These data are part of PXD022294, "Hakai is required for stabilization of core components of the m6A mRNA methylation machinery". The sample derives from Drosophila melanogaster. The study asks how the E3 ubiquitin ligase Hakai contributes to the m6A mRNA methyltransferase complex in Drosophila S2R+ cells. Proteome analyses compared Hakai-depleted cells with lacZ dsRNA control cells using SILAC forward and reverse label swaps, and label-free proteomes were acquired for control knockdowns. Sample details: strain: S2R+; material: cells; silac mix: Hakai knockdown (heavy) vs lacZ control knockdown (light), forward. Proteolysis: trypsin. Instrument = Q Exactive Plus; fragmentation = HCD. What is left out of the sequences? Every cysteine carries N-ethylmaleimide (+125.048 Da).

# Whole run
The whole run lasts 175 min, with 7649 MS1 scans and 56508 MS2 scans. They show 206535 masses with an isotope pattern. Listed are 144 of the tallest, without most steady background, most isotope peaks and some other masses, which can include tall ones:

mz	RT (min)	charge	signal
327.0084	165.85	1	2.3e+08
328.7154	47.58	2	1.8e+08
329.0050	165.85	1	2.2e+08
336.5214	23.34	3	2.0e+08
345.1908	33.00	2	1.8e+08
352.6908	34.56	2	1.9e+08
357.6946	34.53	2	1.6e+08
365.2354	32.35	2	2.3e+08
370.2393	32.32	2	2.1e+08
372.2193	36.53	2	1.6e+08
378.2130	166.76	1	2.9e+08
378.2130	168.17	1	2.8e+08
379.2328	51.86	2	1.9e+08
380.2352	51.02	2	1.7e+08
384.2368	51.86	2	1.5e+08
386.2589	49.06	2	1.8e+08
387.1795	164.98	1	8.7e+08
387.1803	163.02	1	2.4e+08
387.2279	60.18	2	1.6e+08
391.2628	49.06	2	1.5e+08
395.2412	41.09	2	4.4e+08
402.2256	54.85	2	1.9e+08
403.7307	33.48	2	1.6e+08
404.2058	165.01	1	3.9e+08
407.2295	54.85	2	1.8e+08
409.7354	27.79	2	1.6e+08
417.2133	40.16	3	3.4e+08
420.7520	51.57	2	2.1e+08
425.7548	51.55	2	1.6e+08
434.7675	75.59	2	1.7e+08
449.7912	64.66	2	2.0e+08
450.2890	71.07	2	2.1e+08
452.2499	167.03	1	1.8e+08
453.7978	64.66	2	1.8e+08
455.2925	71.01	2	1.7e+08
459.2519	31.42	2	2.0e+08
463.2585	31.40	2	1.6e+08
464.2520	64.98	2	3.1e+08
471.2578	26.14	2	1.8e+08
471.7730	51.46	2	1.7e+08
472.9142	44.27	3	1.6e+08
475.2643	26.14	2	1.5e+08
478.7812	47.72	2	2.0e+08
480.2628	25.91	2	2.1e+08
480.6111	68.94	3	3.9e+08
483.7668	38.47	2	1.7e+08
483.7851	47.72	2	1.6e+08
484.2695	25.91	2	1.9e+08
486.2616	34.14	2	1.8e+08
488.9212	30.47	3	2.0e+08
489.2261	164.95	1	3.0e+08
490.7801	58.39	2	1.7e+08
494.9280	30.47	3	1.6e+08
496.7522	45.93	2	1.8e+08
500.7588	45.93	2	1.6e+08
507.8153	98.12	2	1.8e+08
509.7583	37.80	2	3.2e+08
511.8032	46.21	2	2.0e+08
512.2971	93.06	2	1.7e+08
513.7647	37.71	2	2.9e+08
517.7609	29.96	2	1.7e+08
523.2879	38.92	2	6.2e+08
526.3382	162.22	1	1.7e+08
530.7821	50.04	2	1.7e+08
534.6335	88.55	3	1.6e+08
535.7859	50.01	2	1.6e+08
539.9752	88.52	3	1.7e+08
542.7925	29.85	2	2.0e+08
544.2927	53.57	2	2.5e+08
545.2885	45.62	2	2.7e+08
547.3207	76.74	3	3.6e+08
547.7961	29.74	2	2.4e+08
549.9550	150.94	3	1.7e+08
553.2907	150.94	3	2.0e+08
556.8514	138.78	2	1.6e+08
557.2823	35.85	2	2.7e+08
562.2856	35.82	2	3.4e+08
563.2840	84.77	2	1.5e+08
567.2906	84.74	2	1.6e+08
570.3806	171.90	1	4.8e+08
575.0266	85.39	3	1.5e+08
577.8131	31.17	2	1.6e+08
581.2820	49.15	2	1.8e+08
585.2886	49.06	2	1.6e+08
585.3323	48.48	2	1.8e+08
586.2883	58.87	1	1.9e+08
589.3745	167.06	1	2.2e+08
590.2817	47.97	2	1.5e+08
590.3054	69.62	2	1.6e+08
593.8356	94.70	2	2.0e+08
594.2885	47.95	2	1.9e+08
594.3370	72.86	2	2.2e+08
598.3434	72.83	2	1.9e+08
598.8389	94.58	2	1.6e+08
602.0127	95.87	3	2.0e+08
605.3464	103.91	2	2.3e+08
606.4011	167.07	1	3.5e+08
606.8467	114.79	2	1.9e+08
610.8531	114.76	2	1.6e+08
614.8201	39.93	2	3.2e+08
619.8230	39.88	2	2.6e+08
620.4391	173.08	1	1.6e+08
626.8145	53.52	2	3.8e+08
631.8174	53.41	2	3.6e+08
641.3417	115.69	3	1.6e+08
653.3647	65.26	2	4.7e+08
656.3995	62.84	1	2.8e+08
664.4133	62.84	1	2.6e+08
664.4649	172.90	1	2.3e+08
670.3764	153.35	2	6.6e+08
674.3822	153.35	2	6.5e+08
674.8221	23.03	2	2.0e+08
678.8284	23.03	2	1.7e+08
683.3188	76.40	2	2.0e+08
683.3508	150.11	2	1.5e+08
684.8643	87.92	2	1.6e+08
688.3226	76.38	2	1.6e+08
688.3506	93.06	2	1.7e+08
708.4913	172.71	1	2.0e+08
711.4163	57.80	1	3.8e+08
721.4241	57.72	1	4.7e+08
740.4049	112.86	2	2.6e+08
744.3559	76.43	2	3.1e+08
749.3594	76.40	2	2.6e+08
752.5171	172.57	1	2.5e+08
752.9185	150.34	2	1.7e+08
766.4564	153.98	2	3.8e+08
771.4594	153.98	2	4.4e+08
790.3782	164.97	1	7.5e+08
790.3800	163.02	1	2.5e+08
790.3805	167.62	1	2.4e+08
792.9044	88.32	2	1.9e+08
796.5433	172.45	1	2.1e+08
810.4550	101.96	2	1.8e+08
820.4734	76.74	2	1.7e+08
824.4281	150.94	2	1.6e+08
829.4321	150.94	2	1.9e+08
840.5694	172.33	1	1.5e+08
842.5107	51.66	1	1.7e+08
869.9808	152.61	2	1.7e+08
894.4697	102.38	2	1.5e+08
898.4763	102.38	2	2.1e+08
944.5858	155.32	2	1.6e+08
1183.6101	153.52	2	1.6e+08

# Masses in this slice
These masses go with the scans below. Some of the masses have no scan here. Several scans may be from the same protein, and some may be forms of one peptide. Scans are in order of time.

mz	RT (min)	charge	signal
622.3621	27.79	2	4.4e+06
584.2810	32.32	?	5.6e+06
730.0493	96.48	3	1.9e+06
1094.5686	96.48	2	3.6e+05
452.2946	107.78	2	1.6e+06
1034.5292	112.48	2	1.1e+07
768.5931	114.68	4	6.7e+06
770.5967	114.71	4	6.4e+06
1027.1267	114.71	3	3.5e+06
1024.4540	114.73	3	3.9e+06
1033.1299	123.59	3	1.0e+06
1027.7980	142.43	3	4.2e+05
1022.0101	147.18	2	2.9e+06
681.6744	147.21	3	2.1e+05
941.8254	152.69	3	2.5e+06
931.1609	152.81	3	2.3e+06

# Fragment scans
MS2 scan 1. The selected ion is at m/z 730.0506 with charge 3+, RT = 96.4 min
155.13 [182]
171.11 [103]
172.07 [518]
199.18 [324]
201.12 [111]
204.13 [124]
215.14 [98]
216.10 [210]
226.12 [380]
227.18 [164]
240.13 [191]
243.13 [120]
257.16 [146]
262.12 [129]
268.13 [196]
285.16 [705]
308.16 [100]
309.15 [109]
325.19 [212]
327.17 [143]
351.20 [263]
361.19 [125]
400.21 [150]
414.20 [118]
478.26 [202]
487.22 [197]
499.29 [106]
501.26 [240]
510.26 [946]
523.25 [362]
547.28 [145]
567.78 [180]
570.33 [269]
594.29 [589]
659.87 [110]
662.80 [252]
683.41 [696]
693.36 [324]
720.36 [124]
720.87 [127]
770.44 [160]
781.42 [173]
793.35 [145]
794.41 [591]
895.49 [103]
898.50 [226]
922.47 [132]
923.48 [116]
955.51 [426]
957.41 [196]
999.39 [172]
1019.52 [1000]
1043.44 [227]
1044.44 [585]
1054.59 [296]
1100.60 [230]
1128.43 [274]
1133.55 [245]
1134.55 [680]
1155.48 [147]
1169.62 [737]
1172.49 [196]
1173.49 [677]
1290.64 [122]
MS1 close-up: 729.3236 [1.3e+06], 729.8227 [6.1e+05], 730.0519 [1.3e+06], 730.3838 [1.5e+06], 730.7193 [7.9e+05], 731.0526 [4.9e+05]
Explained peaks: 171.11 internal-VA, 201.12 internal-IS, 204.13 y2, 215.14 internal-LE-CO, 216.10 internal-SQ, 226.12 internal-PQ, 240.13 b2-NH3, 243.13 internal-LE, 257.16 b2, 285.16 internal-QGV, 309.15 internal-PQT-H2O, 327.17 internal-PQT, 351.20 y3, 478.26 b9 2+, 499.29 b4, 501.26 y10-H2O 2+, 510.26 y10 2+, 523.25 y5, 567.78 y11 2+, 570.33 b5, 594.29 y6, 683.41 b6, 693.36 y7, 770.44 b7, 794.41 y8, 898.50 b8, 922.47 y9, 1019.52 y10, 1054.59 b10, 1134.55 y11, 1169.62 b11, 1290.64 y13
Peptide matches:
1) KQLEAISQGVDPQTVAGDFGK - almost certain

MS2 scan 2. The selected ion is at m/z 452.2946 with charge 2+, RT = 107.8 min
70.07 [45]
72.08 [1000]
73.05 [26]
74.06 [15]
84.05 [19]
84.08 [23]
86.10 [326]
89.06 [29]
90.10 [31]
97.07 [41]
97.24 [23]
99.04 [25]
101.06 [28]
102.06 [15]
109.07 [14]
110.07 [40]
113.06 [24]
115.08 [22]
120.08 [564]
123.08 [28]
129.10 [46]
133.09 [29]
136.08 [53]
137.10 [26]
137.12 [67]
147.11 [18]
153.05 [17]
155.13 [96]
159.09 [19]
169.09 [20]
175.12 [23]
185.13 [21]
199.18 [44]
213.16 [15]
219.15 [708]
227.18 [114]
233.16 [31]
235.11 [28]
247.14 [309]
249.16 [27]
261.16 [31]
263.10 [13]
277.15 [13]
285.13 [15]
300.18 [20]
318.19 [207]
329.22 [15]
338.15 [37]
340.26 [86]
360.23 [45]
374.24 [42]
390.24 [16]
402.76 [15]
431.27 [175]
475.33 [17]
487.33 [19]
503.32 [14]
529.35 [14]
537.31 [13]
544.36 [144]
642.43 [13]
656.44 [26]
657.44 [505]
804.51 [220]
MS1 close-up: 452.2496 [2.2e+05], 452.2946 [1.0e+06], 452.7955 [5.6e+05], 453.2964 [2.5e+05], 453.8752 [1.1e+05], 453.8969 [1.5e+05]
Explained peaks: 72.08 immonium V, 86.10 immonium L/I, 120.08 immonium F, 136.08 immonium Y, 137.12 y1-H2O, 155.13 y1, 199.18 internal-LI-CO, 219.15 a2, 227.18 internal-LI, 233.16 internal-FL-CO, 247.14 b2, 249.16 internal-LY-CO, 261.16 internal-FL, 277.15 internal-LY, 300.18 y2-H2O, 318.19 y2, 329.22 y5 2+, 340.26 internal-LIL, 360.23 b3, 374.24 internal-FLI, 390.24 internal-ILY, 402.76 y6 2+, 431.27 y3, 487.33 internal-FLIL, 503.32 internal-LILY, 544.36 y4, 657.44 y5, 804.51 y6
Peptide matches:
1) VFLILYK(+8) - almost certain

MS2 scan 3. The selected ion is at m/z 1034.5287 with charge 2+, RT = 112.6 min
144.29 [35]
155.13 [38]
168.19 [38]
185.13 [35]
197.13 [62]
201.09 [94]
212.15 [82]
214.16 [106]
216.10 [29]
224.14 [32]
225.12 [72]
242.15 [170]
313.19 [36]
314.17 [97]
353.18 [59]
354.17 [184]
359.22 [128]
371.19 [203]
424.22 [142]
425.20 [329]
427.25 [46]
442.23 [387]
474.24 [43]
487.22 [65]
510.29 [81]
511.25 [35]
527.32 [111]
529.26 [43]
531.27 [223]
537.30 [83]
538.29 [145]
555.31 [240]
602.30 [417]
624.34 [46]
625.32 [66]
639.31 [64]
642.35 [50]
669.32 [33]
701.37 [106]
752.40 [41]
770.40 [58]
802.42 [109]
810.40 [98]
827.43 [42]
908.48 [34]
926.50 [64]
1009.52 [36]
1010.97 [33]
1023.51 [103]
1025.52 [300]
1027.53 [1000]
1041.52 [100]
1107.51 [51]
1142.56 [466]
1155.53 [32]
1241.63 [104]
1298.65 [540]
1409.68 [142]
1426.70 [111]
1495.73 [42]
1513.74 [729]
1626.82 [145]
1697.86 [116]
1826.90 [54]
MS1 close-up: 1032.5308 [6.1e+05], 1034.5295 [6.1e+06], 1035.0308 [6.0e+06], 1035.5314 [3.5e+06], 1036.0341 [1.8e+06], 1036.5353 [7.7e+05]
Explained peaks: 155.13 y1, 185.13 internal-AI, 201.09 internal-EA, 212.15 y2, 214.16 a2, 216.10 internal-SQ, 224.14 b2-H2O, 225.12 b2-NH3, 242.15 b2, 314.17 internal-LEA, 353.18 b3-H2O, 354.17 b3-NH3, 359.22 y3, 371.19 b3, 424.22 b4-H2O, 425.20 b4-NH3, 427.25 internal-LEAI, 442.23 b4, 474.24 y4, 527.32 a5, 531.27 y5, 537.30 b5-H2O, 538.29 b5-NH3, 555.31 b5, 602.30 y6, 624.34 b6-H2O, 625.32 b6-NH3, 642.35 b6, 701.37 y7, 752.40 b7-H2O, 770.40 b7, 802.42 y8, 810.40 b8-NH3, 827.43 b8, 908.48 b9-H2O, 926.50 b9, 1009.52 y10-H2O, 1023.51 b10-H2O, 1025.52 prec-H2O 2+, 1027.53 y10, 1041.52 b10, 1142.56 y11, 1241.63 y12, 1298.65 y13, 1409.68 y14-NH3, 1426.70 y14, 1495.73 y15-H2O, 1513.74 y15, 1626.82 y16, 1697.86 y17, 1826.90 y18
Peptide matches:
1) QLEAISQGVDPQTVAGDFGK(+8) - almost certain

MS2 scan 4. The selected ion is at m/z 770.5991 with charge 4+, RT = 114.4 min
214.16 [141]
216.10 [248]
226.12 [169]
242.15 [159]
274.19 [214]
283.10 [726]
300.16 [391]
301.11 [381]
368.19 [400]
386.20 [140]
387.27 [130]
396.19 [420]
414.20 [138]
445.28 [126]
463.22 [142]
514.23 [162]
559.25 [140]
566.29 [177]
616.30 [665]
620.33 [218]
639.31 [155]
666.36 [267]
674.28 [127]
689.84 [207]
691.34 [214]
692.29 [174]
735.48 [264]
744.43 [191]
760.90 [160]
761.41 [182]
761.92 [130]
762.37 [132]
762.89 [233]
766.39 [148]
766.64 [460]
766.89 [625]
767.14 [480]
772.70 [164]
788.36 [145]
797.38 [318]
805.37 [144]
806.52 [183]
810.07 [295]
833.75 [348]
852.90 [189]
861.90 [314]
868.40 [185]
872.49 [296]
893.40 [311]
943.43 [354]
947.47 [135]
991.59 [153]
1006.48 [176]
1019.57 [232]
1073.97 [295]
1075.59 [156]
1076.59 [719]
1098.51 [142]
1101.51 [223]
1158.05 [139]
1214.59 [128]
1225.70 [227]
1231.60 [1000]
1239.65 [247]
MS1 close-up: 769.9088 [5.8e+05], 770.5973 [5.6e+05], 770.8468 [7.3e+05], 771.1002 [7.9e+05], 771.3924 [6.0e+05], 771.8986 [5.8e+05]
Explained peaks: 283.10 b3-H2O, 301.11 b3, 386.20 a4, 396.19 b4-H2O, 414.20 b4, 559.25 b5-H2O, 616.30 y10 2+, 674.28 b6-H2O, 689.84 y11 2+, 691.34 y5, 692.29 b6, 797.38 y13 2+, 805.37 b7, 852.90 y14-H2O 2+, 861.90 y14 2+, 893.40 y7, 943.43 y15 2+, 1006.48 y8, 1073.97 y17 2+, 1231.60 y10
Peptide matches:
1) EGNLYDIQNM(ox)YENTFPQISDHHFDK(+8) - almost certain

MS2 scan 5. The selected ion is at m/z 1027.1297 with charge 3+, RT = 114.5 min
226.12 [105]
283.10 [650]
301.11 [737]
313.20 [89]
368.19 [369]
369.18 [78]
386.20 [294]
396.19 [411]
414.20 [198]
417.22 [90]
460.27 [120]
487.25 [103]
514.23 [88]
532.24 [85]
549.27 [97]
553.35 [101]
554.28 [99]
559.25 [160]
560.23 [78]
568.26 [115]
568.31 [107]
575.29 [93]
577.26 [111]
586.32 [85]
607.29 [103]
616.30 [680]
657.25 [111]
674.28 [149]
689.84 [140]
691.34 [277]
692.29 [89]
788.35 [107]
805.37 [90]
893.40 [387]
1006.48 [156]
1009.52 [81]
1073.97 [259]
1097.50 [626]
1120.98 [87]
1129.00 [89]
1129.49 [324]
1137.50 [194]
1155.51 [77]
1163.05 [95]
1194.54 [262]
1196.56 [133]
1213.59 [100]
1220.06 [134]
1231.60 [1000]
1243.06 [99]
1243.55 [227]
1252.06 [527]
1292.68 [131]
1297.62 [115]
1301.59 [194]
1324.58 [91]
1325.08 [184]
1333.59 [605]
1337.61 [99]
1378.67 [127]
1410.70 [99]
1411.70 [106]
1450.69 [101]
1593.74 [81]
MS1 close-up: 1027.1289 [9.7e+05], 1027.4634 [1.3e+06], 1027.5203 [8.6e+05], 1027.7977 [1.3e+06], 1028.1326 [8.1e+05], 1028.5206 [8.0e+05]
The same neutral mass as scan 4, at another charge and at about the same time. Shared peaks include scan 4's b7, y5, y7, y8, y10, y10 2+, y11 2+ and y17 2+.
Explained peaks: 226.12 internal-PQ, 283.10 b3-H2O, 301.11 b3, 386.20 a4, 396.19 b4-H2O, 414.20 b4, 417.22 y3, 549.27 a5, 554.28 y4, 559.25 b5-H2O, 560.23 b5-NH3, 577.26 b5, 607.29 y10-H2O 2+, 616.30 y10 2+, 674.28 b6-H2O, 689.84 y11 2+, 691.34 y5, 692.29 b6, 788.35 b7-NH3, 805.37 b7, 893.40 y7, 1006.48 y8, 1073.97 y17 2+, 1129.00 y18-H2O 2+, 1129.49 y18-NH3 2+, 1194.54 y19 2+, 1213.59 y10-H2O, 1220.06 y20-CH4SO 2+, 1231.60 y10, 1243.06 y20-H2O 2+, 1243.55 y20-NH3 2+, 1252.06 y20 2+, 1301.59 y21-CH4SO 2+, 1324.58 y21-H2O 2+, 1325.08 y21-NH3 2+, 1333.59 y21 2+, 1378.67 y11, 1593.74 y13
Peptide matches:
1) EGNLYDIQNM(ox)YENTFPQISDHHFDK(+8) - almost certain

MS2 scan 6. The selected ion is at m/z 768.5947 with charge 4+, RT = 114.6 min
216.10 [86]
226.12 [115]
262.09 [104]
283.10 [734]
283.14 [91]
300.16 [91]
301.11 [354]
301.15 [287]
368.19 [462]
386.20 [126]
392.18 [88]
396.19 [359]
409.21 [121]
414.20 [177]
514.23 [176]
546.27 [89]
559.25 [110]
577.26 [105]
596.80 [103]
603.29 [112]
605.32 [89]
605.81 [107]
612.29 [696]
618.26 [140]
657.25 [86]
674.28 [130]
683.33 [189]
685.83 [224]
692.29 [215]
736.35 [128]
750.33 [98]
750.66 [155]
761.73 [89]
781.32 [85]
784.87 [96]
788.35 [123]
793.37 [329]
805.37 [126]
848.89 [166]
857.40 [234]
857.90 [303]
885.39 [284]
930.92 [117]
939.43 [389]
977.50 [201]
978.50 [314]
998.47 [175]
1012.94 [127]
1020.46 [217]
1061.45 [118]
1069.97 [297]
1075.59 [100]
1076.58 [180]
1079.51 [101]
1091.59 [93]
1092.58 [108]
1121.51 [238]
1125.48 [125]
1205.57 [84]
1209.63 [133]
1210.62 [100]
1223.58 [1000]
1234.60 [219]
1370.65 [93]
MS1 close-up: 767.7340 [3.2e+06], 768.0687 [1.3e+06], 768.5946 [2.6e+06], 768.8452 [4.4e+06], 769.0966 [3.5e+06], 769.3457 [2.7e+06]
Against scan 5, this peptide measures about 8.02 Da lighter. The peaks in common include scan 5's b3, b4, b5, b6 and b7. Moved by the same mass: that scan's y3 to 409.21, y4 to 546.27, y5 to 683.33, y7 to 885.39, y8 to 998.47.
Explained peaks: 216.10 internal-NT, 226.12 internal-PQ, 262.09 internal-NM(ox), 283.10 b3-H2O, 301.11 b3, 386.20 a4, 392.18 y3-NH3, 396.19 b4-H2O, 409.21 y3, 414.20 b4, 546.27 y4, 559.25 b5-H2O, 577.26 b5, 603.29 y10-H2O 2+, 612.29 y10 2+, 674.28 b6-H2O, 683.33 y5, 685.83 y11 2+, 692.29 b6, 736.35 y12 2+, 784.87 y13-NH3 2+, 788.35 b7-NH3, 793.37 y13 2+, 805.37 b7, 848.89 y14-H2O 2+, 857.90 y14 2+, 885.39 y7, 930.92 y15-NH3 2+, 939.43 y15 2+, 998.47 y8, 1012.94 y16 2+, 1061.45 y17-NH3 2+, 1069.97 y17 2+, 1125.48 y18-NH3 2+, 1205.57 y10-H2O, 1223.58 y10, 1370.65 y11
Peptide matches:
1) EGNLYDIQNM(ox)YENTFPQISDHHFDK - almost certain

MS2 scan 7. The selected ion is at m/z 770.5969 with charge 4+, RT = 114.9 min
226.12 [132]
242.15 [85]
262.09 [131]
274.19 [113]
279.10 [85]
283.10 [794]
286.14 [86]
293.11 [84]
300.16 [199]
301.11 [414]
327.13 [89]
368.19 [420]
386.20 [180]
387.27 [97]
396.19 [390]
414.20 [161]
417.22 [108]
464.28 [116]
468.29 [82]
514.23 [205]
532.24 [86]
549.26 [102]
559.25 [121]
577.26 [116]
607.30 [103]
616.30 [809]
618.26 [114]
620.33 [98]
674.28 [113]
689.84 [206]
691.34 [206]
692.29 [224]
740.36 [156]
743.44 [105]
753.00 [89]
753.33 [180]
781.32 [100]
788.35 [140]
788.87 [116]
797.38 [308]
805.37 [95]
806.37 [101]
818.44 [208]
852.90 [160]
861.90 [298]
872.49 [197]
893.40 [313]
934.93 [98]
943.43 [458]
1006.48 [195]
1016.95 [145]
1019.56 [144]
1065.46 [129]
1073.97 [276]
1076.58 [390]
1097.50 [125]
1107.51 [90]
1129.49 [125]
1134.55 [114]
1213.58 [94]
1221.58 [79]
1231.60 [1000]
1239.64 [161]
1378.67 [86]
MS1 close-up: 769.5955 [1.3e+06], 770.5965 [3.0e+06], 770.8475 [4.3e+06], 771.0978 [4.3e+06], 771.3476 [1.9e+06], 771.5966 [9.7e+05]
Same neutral mass as scan 5, at another charge and at about the same time. The peaks in common include that scan's y5, y7, y8, y10, y10 2+, y11, y11 2+ and y17 2+.
Explained peaks: 226.12 internal-PQ, 242.15 internal-IQ, 262.09 internal-NM(ox), 279.10 internal-YD, 283.10 b3-H2O, 293.11 internal-YE, 301.11 b3, 386.20 a4, 396.19 b4-H2O, 414.20 b4, 417.22 y3, 559.25 b5-H2O, 577.26 b5, 607.30 y10-H2O 2+, 616.30 y10 2+, 674.28 b6-H2O, 689.84 y11 2+, 691.34 y5, 692.29 b6, 740.36 y12 2+, 788.35 b7-NH3, 788.87 y13-NH3 2+, 797.38 y13 2+, 805.37 b7, 806.37 y6, 852.90 y14-H2O 2+, 861.90 y14 2+, 893.40 y7, 934.93 y15-NH3 2+, 943.43 y15 2+, 1006.48 y8, 1016.95 y16 2+, 1065.46 y17-NH3 2+, 1073.97 y17 2+, 1129.49 y18-NH3 2+, 1134.55 y9, 1213.58 y10-H2O, 1231.60 y10, 1378.67 y11
Peptide matches:
1) EGNLYDIQNM(ox)YENTFPQISDHHFDK(+8) - almost certain

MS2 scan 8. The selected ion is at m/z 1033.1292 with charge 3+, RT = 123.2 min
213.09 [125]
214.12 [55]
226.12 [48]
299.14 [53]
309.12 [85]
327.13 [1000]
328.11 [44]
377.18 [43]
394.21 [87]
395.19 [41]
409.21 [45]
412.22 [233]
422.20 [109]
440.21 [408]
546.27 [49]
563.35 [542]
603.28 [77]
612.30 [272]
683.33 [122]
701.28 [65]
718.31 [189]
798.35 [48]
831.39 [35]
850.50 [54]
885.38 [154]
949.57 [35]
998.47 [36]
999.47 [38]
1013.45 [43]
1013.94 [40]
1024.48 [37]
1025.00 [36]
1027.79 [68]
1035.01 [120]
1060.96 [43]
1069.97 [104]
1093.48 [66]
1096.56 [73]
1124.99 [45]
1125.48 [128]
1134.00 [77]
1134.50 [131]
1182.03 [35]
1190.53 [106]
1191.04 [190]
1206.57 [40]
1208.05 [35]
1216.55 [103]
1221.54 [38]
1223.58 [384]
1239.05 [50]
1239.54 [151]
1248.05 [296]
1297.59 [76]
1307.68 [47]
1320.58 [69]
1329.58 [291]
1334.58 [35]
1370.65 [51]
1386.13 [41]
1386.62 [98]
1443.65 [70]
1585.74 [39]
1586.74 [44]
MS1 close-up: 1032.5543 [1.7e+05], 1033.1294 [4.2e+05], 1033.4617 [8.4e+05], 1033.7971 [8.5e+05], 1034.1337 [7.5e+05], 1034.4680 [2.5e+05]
Relative to scan 6, the neutral mass is about 26.02 Da heavier. Shared peaks include scan 6's y4, y5, y7, y8, y10, y10 2+, y11 and y17 2+. Moved by the same mass: that scan's b3 to 327.13, b4 to 440.21, b5 to 603.28, b6 to 718.31, b7 to 831.39.
Explained peaks: 213.09 b2, 226.12 internal-PQ, 299.14 a3, 309.12 b3-H2O, 327.13 b3, 409.21 y3, 412.22 a4, 422.20 b4-H2O, 440.21 b4, 546.27 y4, 603.28 b5, 612.30 y10 2+, 683.33 y5, 701.28 b6-NH3, 718.31 b6, 798.35 y6, 831.39 b7, 885.38 y7, 998.47 y8, 999.47 y8 isotope, 1060.96 y17-H2O 2+, 1069.97 y17 2+, 1124.99 y18-H2O 2+, 1125.48 y18-NH3 2+, 1134.00 y18 2+, 1134.50 y18 2+ isotope, 1182.03 y19-NH3 2+, 1190.53 y19 2+, 1191.04 y19 2+ isotope, 1223.58 y10, 1239.05 y20-H2O 2+, 1239.54 y20-NH3 2+, 1248.05 y20 2+, 1297.59 y21-CH4SO 2+, 1320.58 y21-H2O 2+, 1329.58 y21 2+, 1370.65 y11, 1386.13 y22 2+, 1386.62 y22 2+ isotope, 1585.74 y13, 1586.74 y13 isotope
Peptide matches:
1) (+26)-EGNLYDIQNM(ox)YENTFPQISDHHFDK - highly likely

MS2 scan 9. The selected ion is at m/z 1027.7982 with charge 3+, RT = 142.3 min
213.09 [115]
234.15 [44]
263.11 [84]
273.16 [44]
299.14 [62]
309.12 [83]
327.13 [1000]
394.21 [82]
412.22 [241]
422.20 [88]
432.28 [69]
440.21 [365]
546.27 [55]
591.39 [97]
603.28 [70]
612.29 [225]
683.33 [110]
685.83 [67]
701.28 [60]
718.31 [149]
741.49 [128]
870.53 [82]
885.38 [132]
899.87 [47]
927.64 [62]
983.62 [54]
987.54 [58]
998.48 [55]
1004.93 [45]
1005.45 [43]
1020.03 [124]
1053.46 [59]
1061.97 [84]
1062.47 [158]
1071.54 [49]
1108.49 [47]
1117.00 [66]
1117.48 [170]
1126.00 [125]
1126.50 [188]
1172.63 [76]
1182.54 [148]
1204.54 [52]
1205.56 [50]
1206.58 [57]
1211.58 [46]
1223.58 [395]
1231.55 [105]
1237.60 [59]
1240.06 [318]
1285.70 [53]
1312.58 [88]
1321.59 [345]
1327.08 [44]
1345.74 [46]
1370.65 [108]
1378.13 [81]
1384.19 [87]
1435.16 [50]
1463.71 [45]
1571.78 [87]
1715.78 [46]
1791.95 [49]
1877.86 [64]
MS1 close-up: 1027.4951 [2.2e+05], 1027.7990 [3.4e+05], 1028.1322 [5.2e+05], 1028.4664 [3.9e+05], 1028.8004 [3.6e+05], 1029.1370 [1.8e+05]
Relative to scan 8, this peptide measures about 15.99 Da lighter. Recurring here: that scan's b6, y4, y5, y7, y8, y10, y10 2+ and y11. Shifted by that mass, divided by the ion's charge: that scan's y17 2+ to 1061.97, y18 2+ to 1126.00, y19 2+ to 1182.54, y20 2+ to 1240.06, y21 2+ to 1321.59.
Explained peaks: 213.09 b2, 299.14 a3, 309.12 b3-H2O, 327.13 b3, 412.22 a4, 422.20 b4-H2O, 440.21 b4, 546.27 y4, 603.28 b5, 612.29 y10 2+, 683.33 y5, 685.83 y11 2+, 701.28 b6-NH3, 718.31 b6, 885.38 y7, 998.48 y8, 1053.46 y17-NH3 2+, 1061.97 y17 2+, 1062.47 y17 2+ isotope, 1117.00 y18-H2O 2+, 1117.48 y18-NH3 2+, 1126.00 y18 2+, 1126.50 y18 2+ isotope, 1182.54 y19 2+, 1204.54 b10, 1223.58 y10, 1231.55 y20-NH3 2+, 1240.06 y20 2+, 1312.58 y21-H2O 2+, 1321.59 y21 2+, 1370.65 y11, 1378.13 y22 2+, 1435.16 y23 2+, 1877.86 y15
Peptide matches:
1) (+26)-EGNLYDIQNMYENTFPQISDHHFDK - highly likely

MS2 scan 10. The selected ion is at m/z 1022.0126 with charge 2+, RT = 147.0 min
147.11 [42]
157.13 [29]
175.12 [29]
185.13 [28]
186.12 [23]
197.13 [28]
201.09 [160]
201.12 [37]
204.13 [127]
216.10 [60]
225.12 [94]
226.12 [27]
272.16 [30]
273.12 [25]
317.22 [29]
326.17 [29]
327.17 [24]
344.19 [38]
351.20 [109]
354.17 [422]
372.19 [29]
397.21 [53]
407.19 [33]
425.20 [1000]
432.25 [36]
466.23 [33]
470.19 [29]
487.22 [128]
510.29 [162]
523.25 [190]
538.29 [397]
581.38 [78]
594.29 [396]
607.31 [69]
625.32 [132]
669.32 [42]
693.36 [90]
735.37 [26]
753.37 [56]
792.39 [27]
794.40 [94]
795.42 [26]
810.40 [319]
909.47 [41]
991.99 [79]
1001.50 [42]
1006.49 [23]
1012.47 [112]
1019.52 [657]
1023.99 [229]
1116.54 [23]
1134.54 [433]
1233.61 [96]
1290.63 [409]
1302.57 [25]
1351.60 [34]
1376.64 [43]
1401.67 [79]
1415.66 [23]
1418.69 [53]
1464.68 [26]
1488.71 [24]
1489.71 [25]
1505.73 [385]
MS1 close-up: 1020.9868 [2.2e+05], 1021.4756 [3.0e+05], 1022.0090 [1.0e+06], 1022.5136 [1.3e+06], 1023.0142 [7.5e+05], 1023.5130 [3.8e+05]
Relative to scan 1, the neutral mass is about 145.12 Da lighter. The peaks in common include scan 1's y3, y5, y6, y7, y8, y10, y11 and y13. Moved by the same mass: that scan's b4 to 354.17 (b3 here), b5 to 425.20 (b4 here), b6 to 538.29 (b5 here), b7 to 625.32 (b6 here), b10 to 909.47 (b9 here).
Explained peaks: 147.11 y1, 157.13 internal-AI-CO, 185.13 internal-AI, 186.12 y2-H2O, 197.13 a2, 201.09 internal-EA, 201.12 internal-IS, 204.13 y2, 216.10 internal-SQ, 225.12 b2, 226.12 internal-PQ, 272.16 internal-AIS, 273.12 internal-SQG, 326.17 a3, 327.17 internal-PQT, 351.20 y3, 354.17 b3, 372.19 internal-SQGV, 397.21 a4, 407.19 b4-H2O, 425.20 b4, 466.23 y4, 510.29 a5, 523.25 y5, 538.29 b5, 594.29 y6, 607.31 b6-H2O, 625.32 b6, 693.36 y7, 735.37 b7-H2O, 792.39 b8-H2O, 794.40 y8, 810.40 b8, 909.47 b9, 1001.50 y10-H2O, 1006.49 b10-H2O, 1019.52 y10, 1116.54 y11-H2O, 1134.54 y11, 1233.61 y12, 1290.63 y13, 1401.67 y14-NH3, 1418.69 y14, 1505.73 y15
Peptide matches:
1) (pyro)-QLEAISQGVDPQTVAGDFGK - almost certain

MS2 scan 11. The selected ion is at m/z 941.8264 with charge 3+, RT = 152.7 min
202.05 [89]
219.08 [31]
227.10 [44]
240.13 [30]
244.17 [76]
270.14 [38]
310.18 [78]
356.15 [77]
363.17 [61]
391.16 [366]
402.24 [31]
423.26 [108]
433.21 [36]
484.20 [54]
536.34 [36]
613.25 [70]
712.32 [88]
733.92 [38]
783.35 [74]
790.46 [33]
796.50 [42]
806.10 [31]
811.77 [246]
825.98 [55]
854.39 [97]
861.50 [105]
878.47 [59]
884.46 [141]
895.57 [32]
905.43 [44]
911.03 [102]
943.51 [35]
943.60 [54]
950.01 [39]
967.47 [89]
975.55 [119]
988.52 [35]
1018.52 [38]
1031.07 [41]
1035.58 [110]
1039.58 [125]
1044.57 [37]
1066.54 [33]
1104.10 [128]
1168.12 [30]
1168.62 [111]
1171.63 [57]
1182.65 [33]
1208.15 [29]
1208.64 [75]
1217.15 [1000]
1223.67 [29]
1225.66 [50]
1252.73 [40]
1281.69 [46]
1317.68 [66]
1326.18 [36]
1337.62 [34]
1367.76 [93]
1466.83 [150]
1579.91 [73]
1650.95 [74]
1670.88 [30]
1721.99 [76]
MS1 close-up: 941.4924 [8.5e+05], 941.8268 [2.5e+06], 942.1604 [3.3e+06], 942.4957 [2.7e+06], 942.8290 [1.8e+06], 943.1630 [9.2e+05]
Explained peaks: 227.10 internal-PE, 310.18 y2, 356.15 internal-PEE, 363.17 a3, 391.16 b3, 423.26 y3, 484.20 internal-PEEQ, 536.34 y4, 613.25 internal-PEEQE, 712.32 internal-PEEQEV, 733.92 y12 2+, 790.46 y13 2+, 796.50 y6, 811.77 y21 3+, 825.98 y14 2+, 861.50 y15 2+, 884.46 y22 3+, 895.57 y7, 911.03 y16 2+, 975.55 y17 2+, 1031.07 y18-NH3 2+, 1039.58 y18 2+, 1104.10 y19 2+, 1168.62 y20 2+, 1208.15 y21-H2O 2+, 1208.64 y21-NH3 2+, 1217.15 y21 2+, 1252.73 y10, 1317.68 y22-NH3 2+, 1326.18 y22 2+, 1367.76 y11, 1466.83 y12, 1579.91 y13, 1650.95 y14, 1721.99 y15
Peptide matches:
1) TAW(diox)PEEQEVAAIVDNDKVFLILYK - highly likely

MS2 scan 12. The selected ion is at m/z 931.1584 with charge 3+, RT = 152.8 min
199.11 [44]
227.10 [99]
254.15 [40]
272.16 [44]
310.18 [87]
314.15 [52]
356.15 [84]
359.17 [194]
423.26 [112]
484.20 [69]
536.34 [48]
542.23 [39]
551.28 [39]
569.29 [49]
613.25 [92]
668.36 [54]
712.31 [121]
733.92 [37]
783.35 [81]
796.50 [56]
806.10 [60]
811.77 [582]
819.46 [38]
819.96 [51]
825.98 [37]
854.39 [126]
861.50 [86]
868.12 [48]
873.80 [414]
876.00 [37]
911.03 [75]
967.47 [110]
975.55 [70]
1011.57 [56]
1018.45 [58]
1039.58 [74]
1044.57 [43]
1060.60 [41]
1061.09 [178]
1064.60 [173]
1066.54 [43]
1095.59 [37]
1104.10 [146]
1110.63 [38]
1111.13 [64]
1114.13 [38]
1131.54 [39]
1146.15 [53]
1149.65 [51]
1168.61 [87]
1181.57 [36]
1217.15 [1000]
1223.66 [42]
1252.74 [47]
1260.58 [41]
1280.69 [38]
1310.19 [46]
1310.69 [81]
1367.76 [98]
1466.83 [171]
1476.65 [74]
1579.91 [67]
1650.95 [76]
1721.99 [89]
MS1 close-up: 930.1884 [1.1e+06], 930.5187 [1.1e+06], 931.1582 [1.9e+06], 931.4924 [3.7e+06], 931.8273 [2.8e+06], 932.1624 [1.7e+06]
Compared with scan 11, this peptide measures about 32.00 Da lighter. Shared peaks include scan 11's y15 2+, y16 2+, y17 2+, y18 2+, y19 2+, y20 2+, y21 2+ and y21 3+. Moved by the same mass, divided by the ion's charge: that scan's y22 2+ to 1310.19, y22 3+ to 873.80.
Explained peaks: 199.11 internal-PE-CO, 227.10 internal-PE, 310.18 y2, 356.15 internal-PEE, 359.17 b3, 423.26 y3, 484.20 internal-PEEQ, 536.34 y4, 542.23 internal-WPEE, 613.25 internal-PEEQE, 712.31 internal-PEEQEV, 733.92 y12 2+, 796.50 y6, 811.77 y21 3+, 825.98 y14 2+, 861.50 y15 2+, 873.80 y22 3+, 911.03 y16 2+, 975.55 y17 2+, 1039.58 y18 2+, 1095.59 y19-NH3 2+, 1104.10 y19 2+, 1168.61 y20 2+, 1217.15 y21 2+, 1252.74 y10, 1310.19 y22 2+, 1310.69 y22 2+ isotope, 1367.76 y11, 1466.83 y12, 1579.91 y13, 1650.95 y14, 1721.99 y15
Peptide matches:
1) TAWPEEQEVAAIVDNDKVFLILYK - almost certain

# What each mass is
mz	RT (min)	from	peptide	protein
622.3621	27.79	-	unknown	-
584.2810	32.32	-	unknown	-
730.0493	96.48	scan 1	KQLEAISQGVDPQTVAGDFGK	eIF3l
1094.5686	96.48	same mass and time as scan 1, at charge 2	KQLEAISQGVDPQTVAGDFGK	eIF3l
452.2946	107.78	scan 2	VFLILYK(+8)	eIF3l
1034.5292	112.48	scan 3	QLEAISQGVDPQTVAGDFGK(+8)	eIF3l
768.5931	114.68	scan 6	EGNLYDIQNM(ox)YENTFPQISDHHFDK	eIF3l
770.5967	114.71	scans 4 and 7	EGNLYDIQNM(ox)YENTFPQISDHHFDK(+8)	eIF3l
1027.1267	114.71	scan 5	EGNLYDIQNM(ox)YENTFPQISDHHFDK(+8)	eIF3l
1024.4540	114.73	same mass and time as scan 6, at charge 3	EGNLYDIQNM(ox)YENTFPQISDHHFDK	eIF3l
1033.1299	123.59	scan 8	(+26)-EGNLYDIQNM(ox)YENTFPQISDHHFDK	eIF3l
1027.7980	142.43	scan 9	(+26)-EGNLYDIQNMYENTFPQISDHHFDK	eIF3l
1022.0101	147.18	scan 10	(pyro)-QLEAISQGVDPQTVAGDFGK	eIF3l
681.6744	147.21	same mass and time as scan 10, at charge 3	(pyro)-QLEAISQGVDPQTVAGDFGK	eIF3l
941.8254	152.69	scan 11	TAW(diox)PEEQEVAAIVDNDKVFLILYK	eIF3l
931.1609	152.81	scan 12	TAWPEEQEVAAIVDNDKVFLILYK	eIF3l

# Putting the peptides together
- Scans 1, 2, 3, 4, 5, 6, 7, 8, 9, 10, 11 and 12: 5 peptides of Eukaryotic translation initiation factor 3 subunit L (eIF3l, Q9VTU4). These scans cover residues 55-103 and 213-233 of its 539 residues.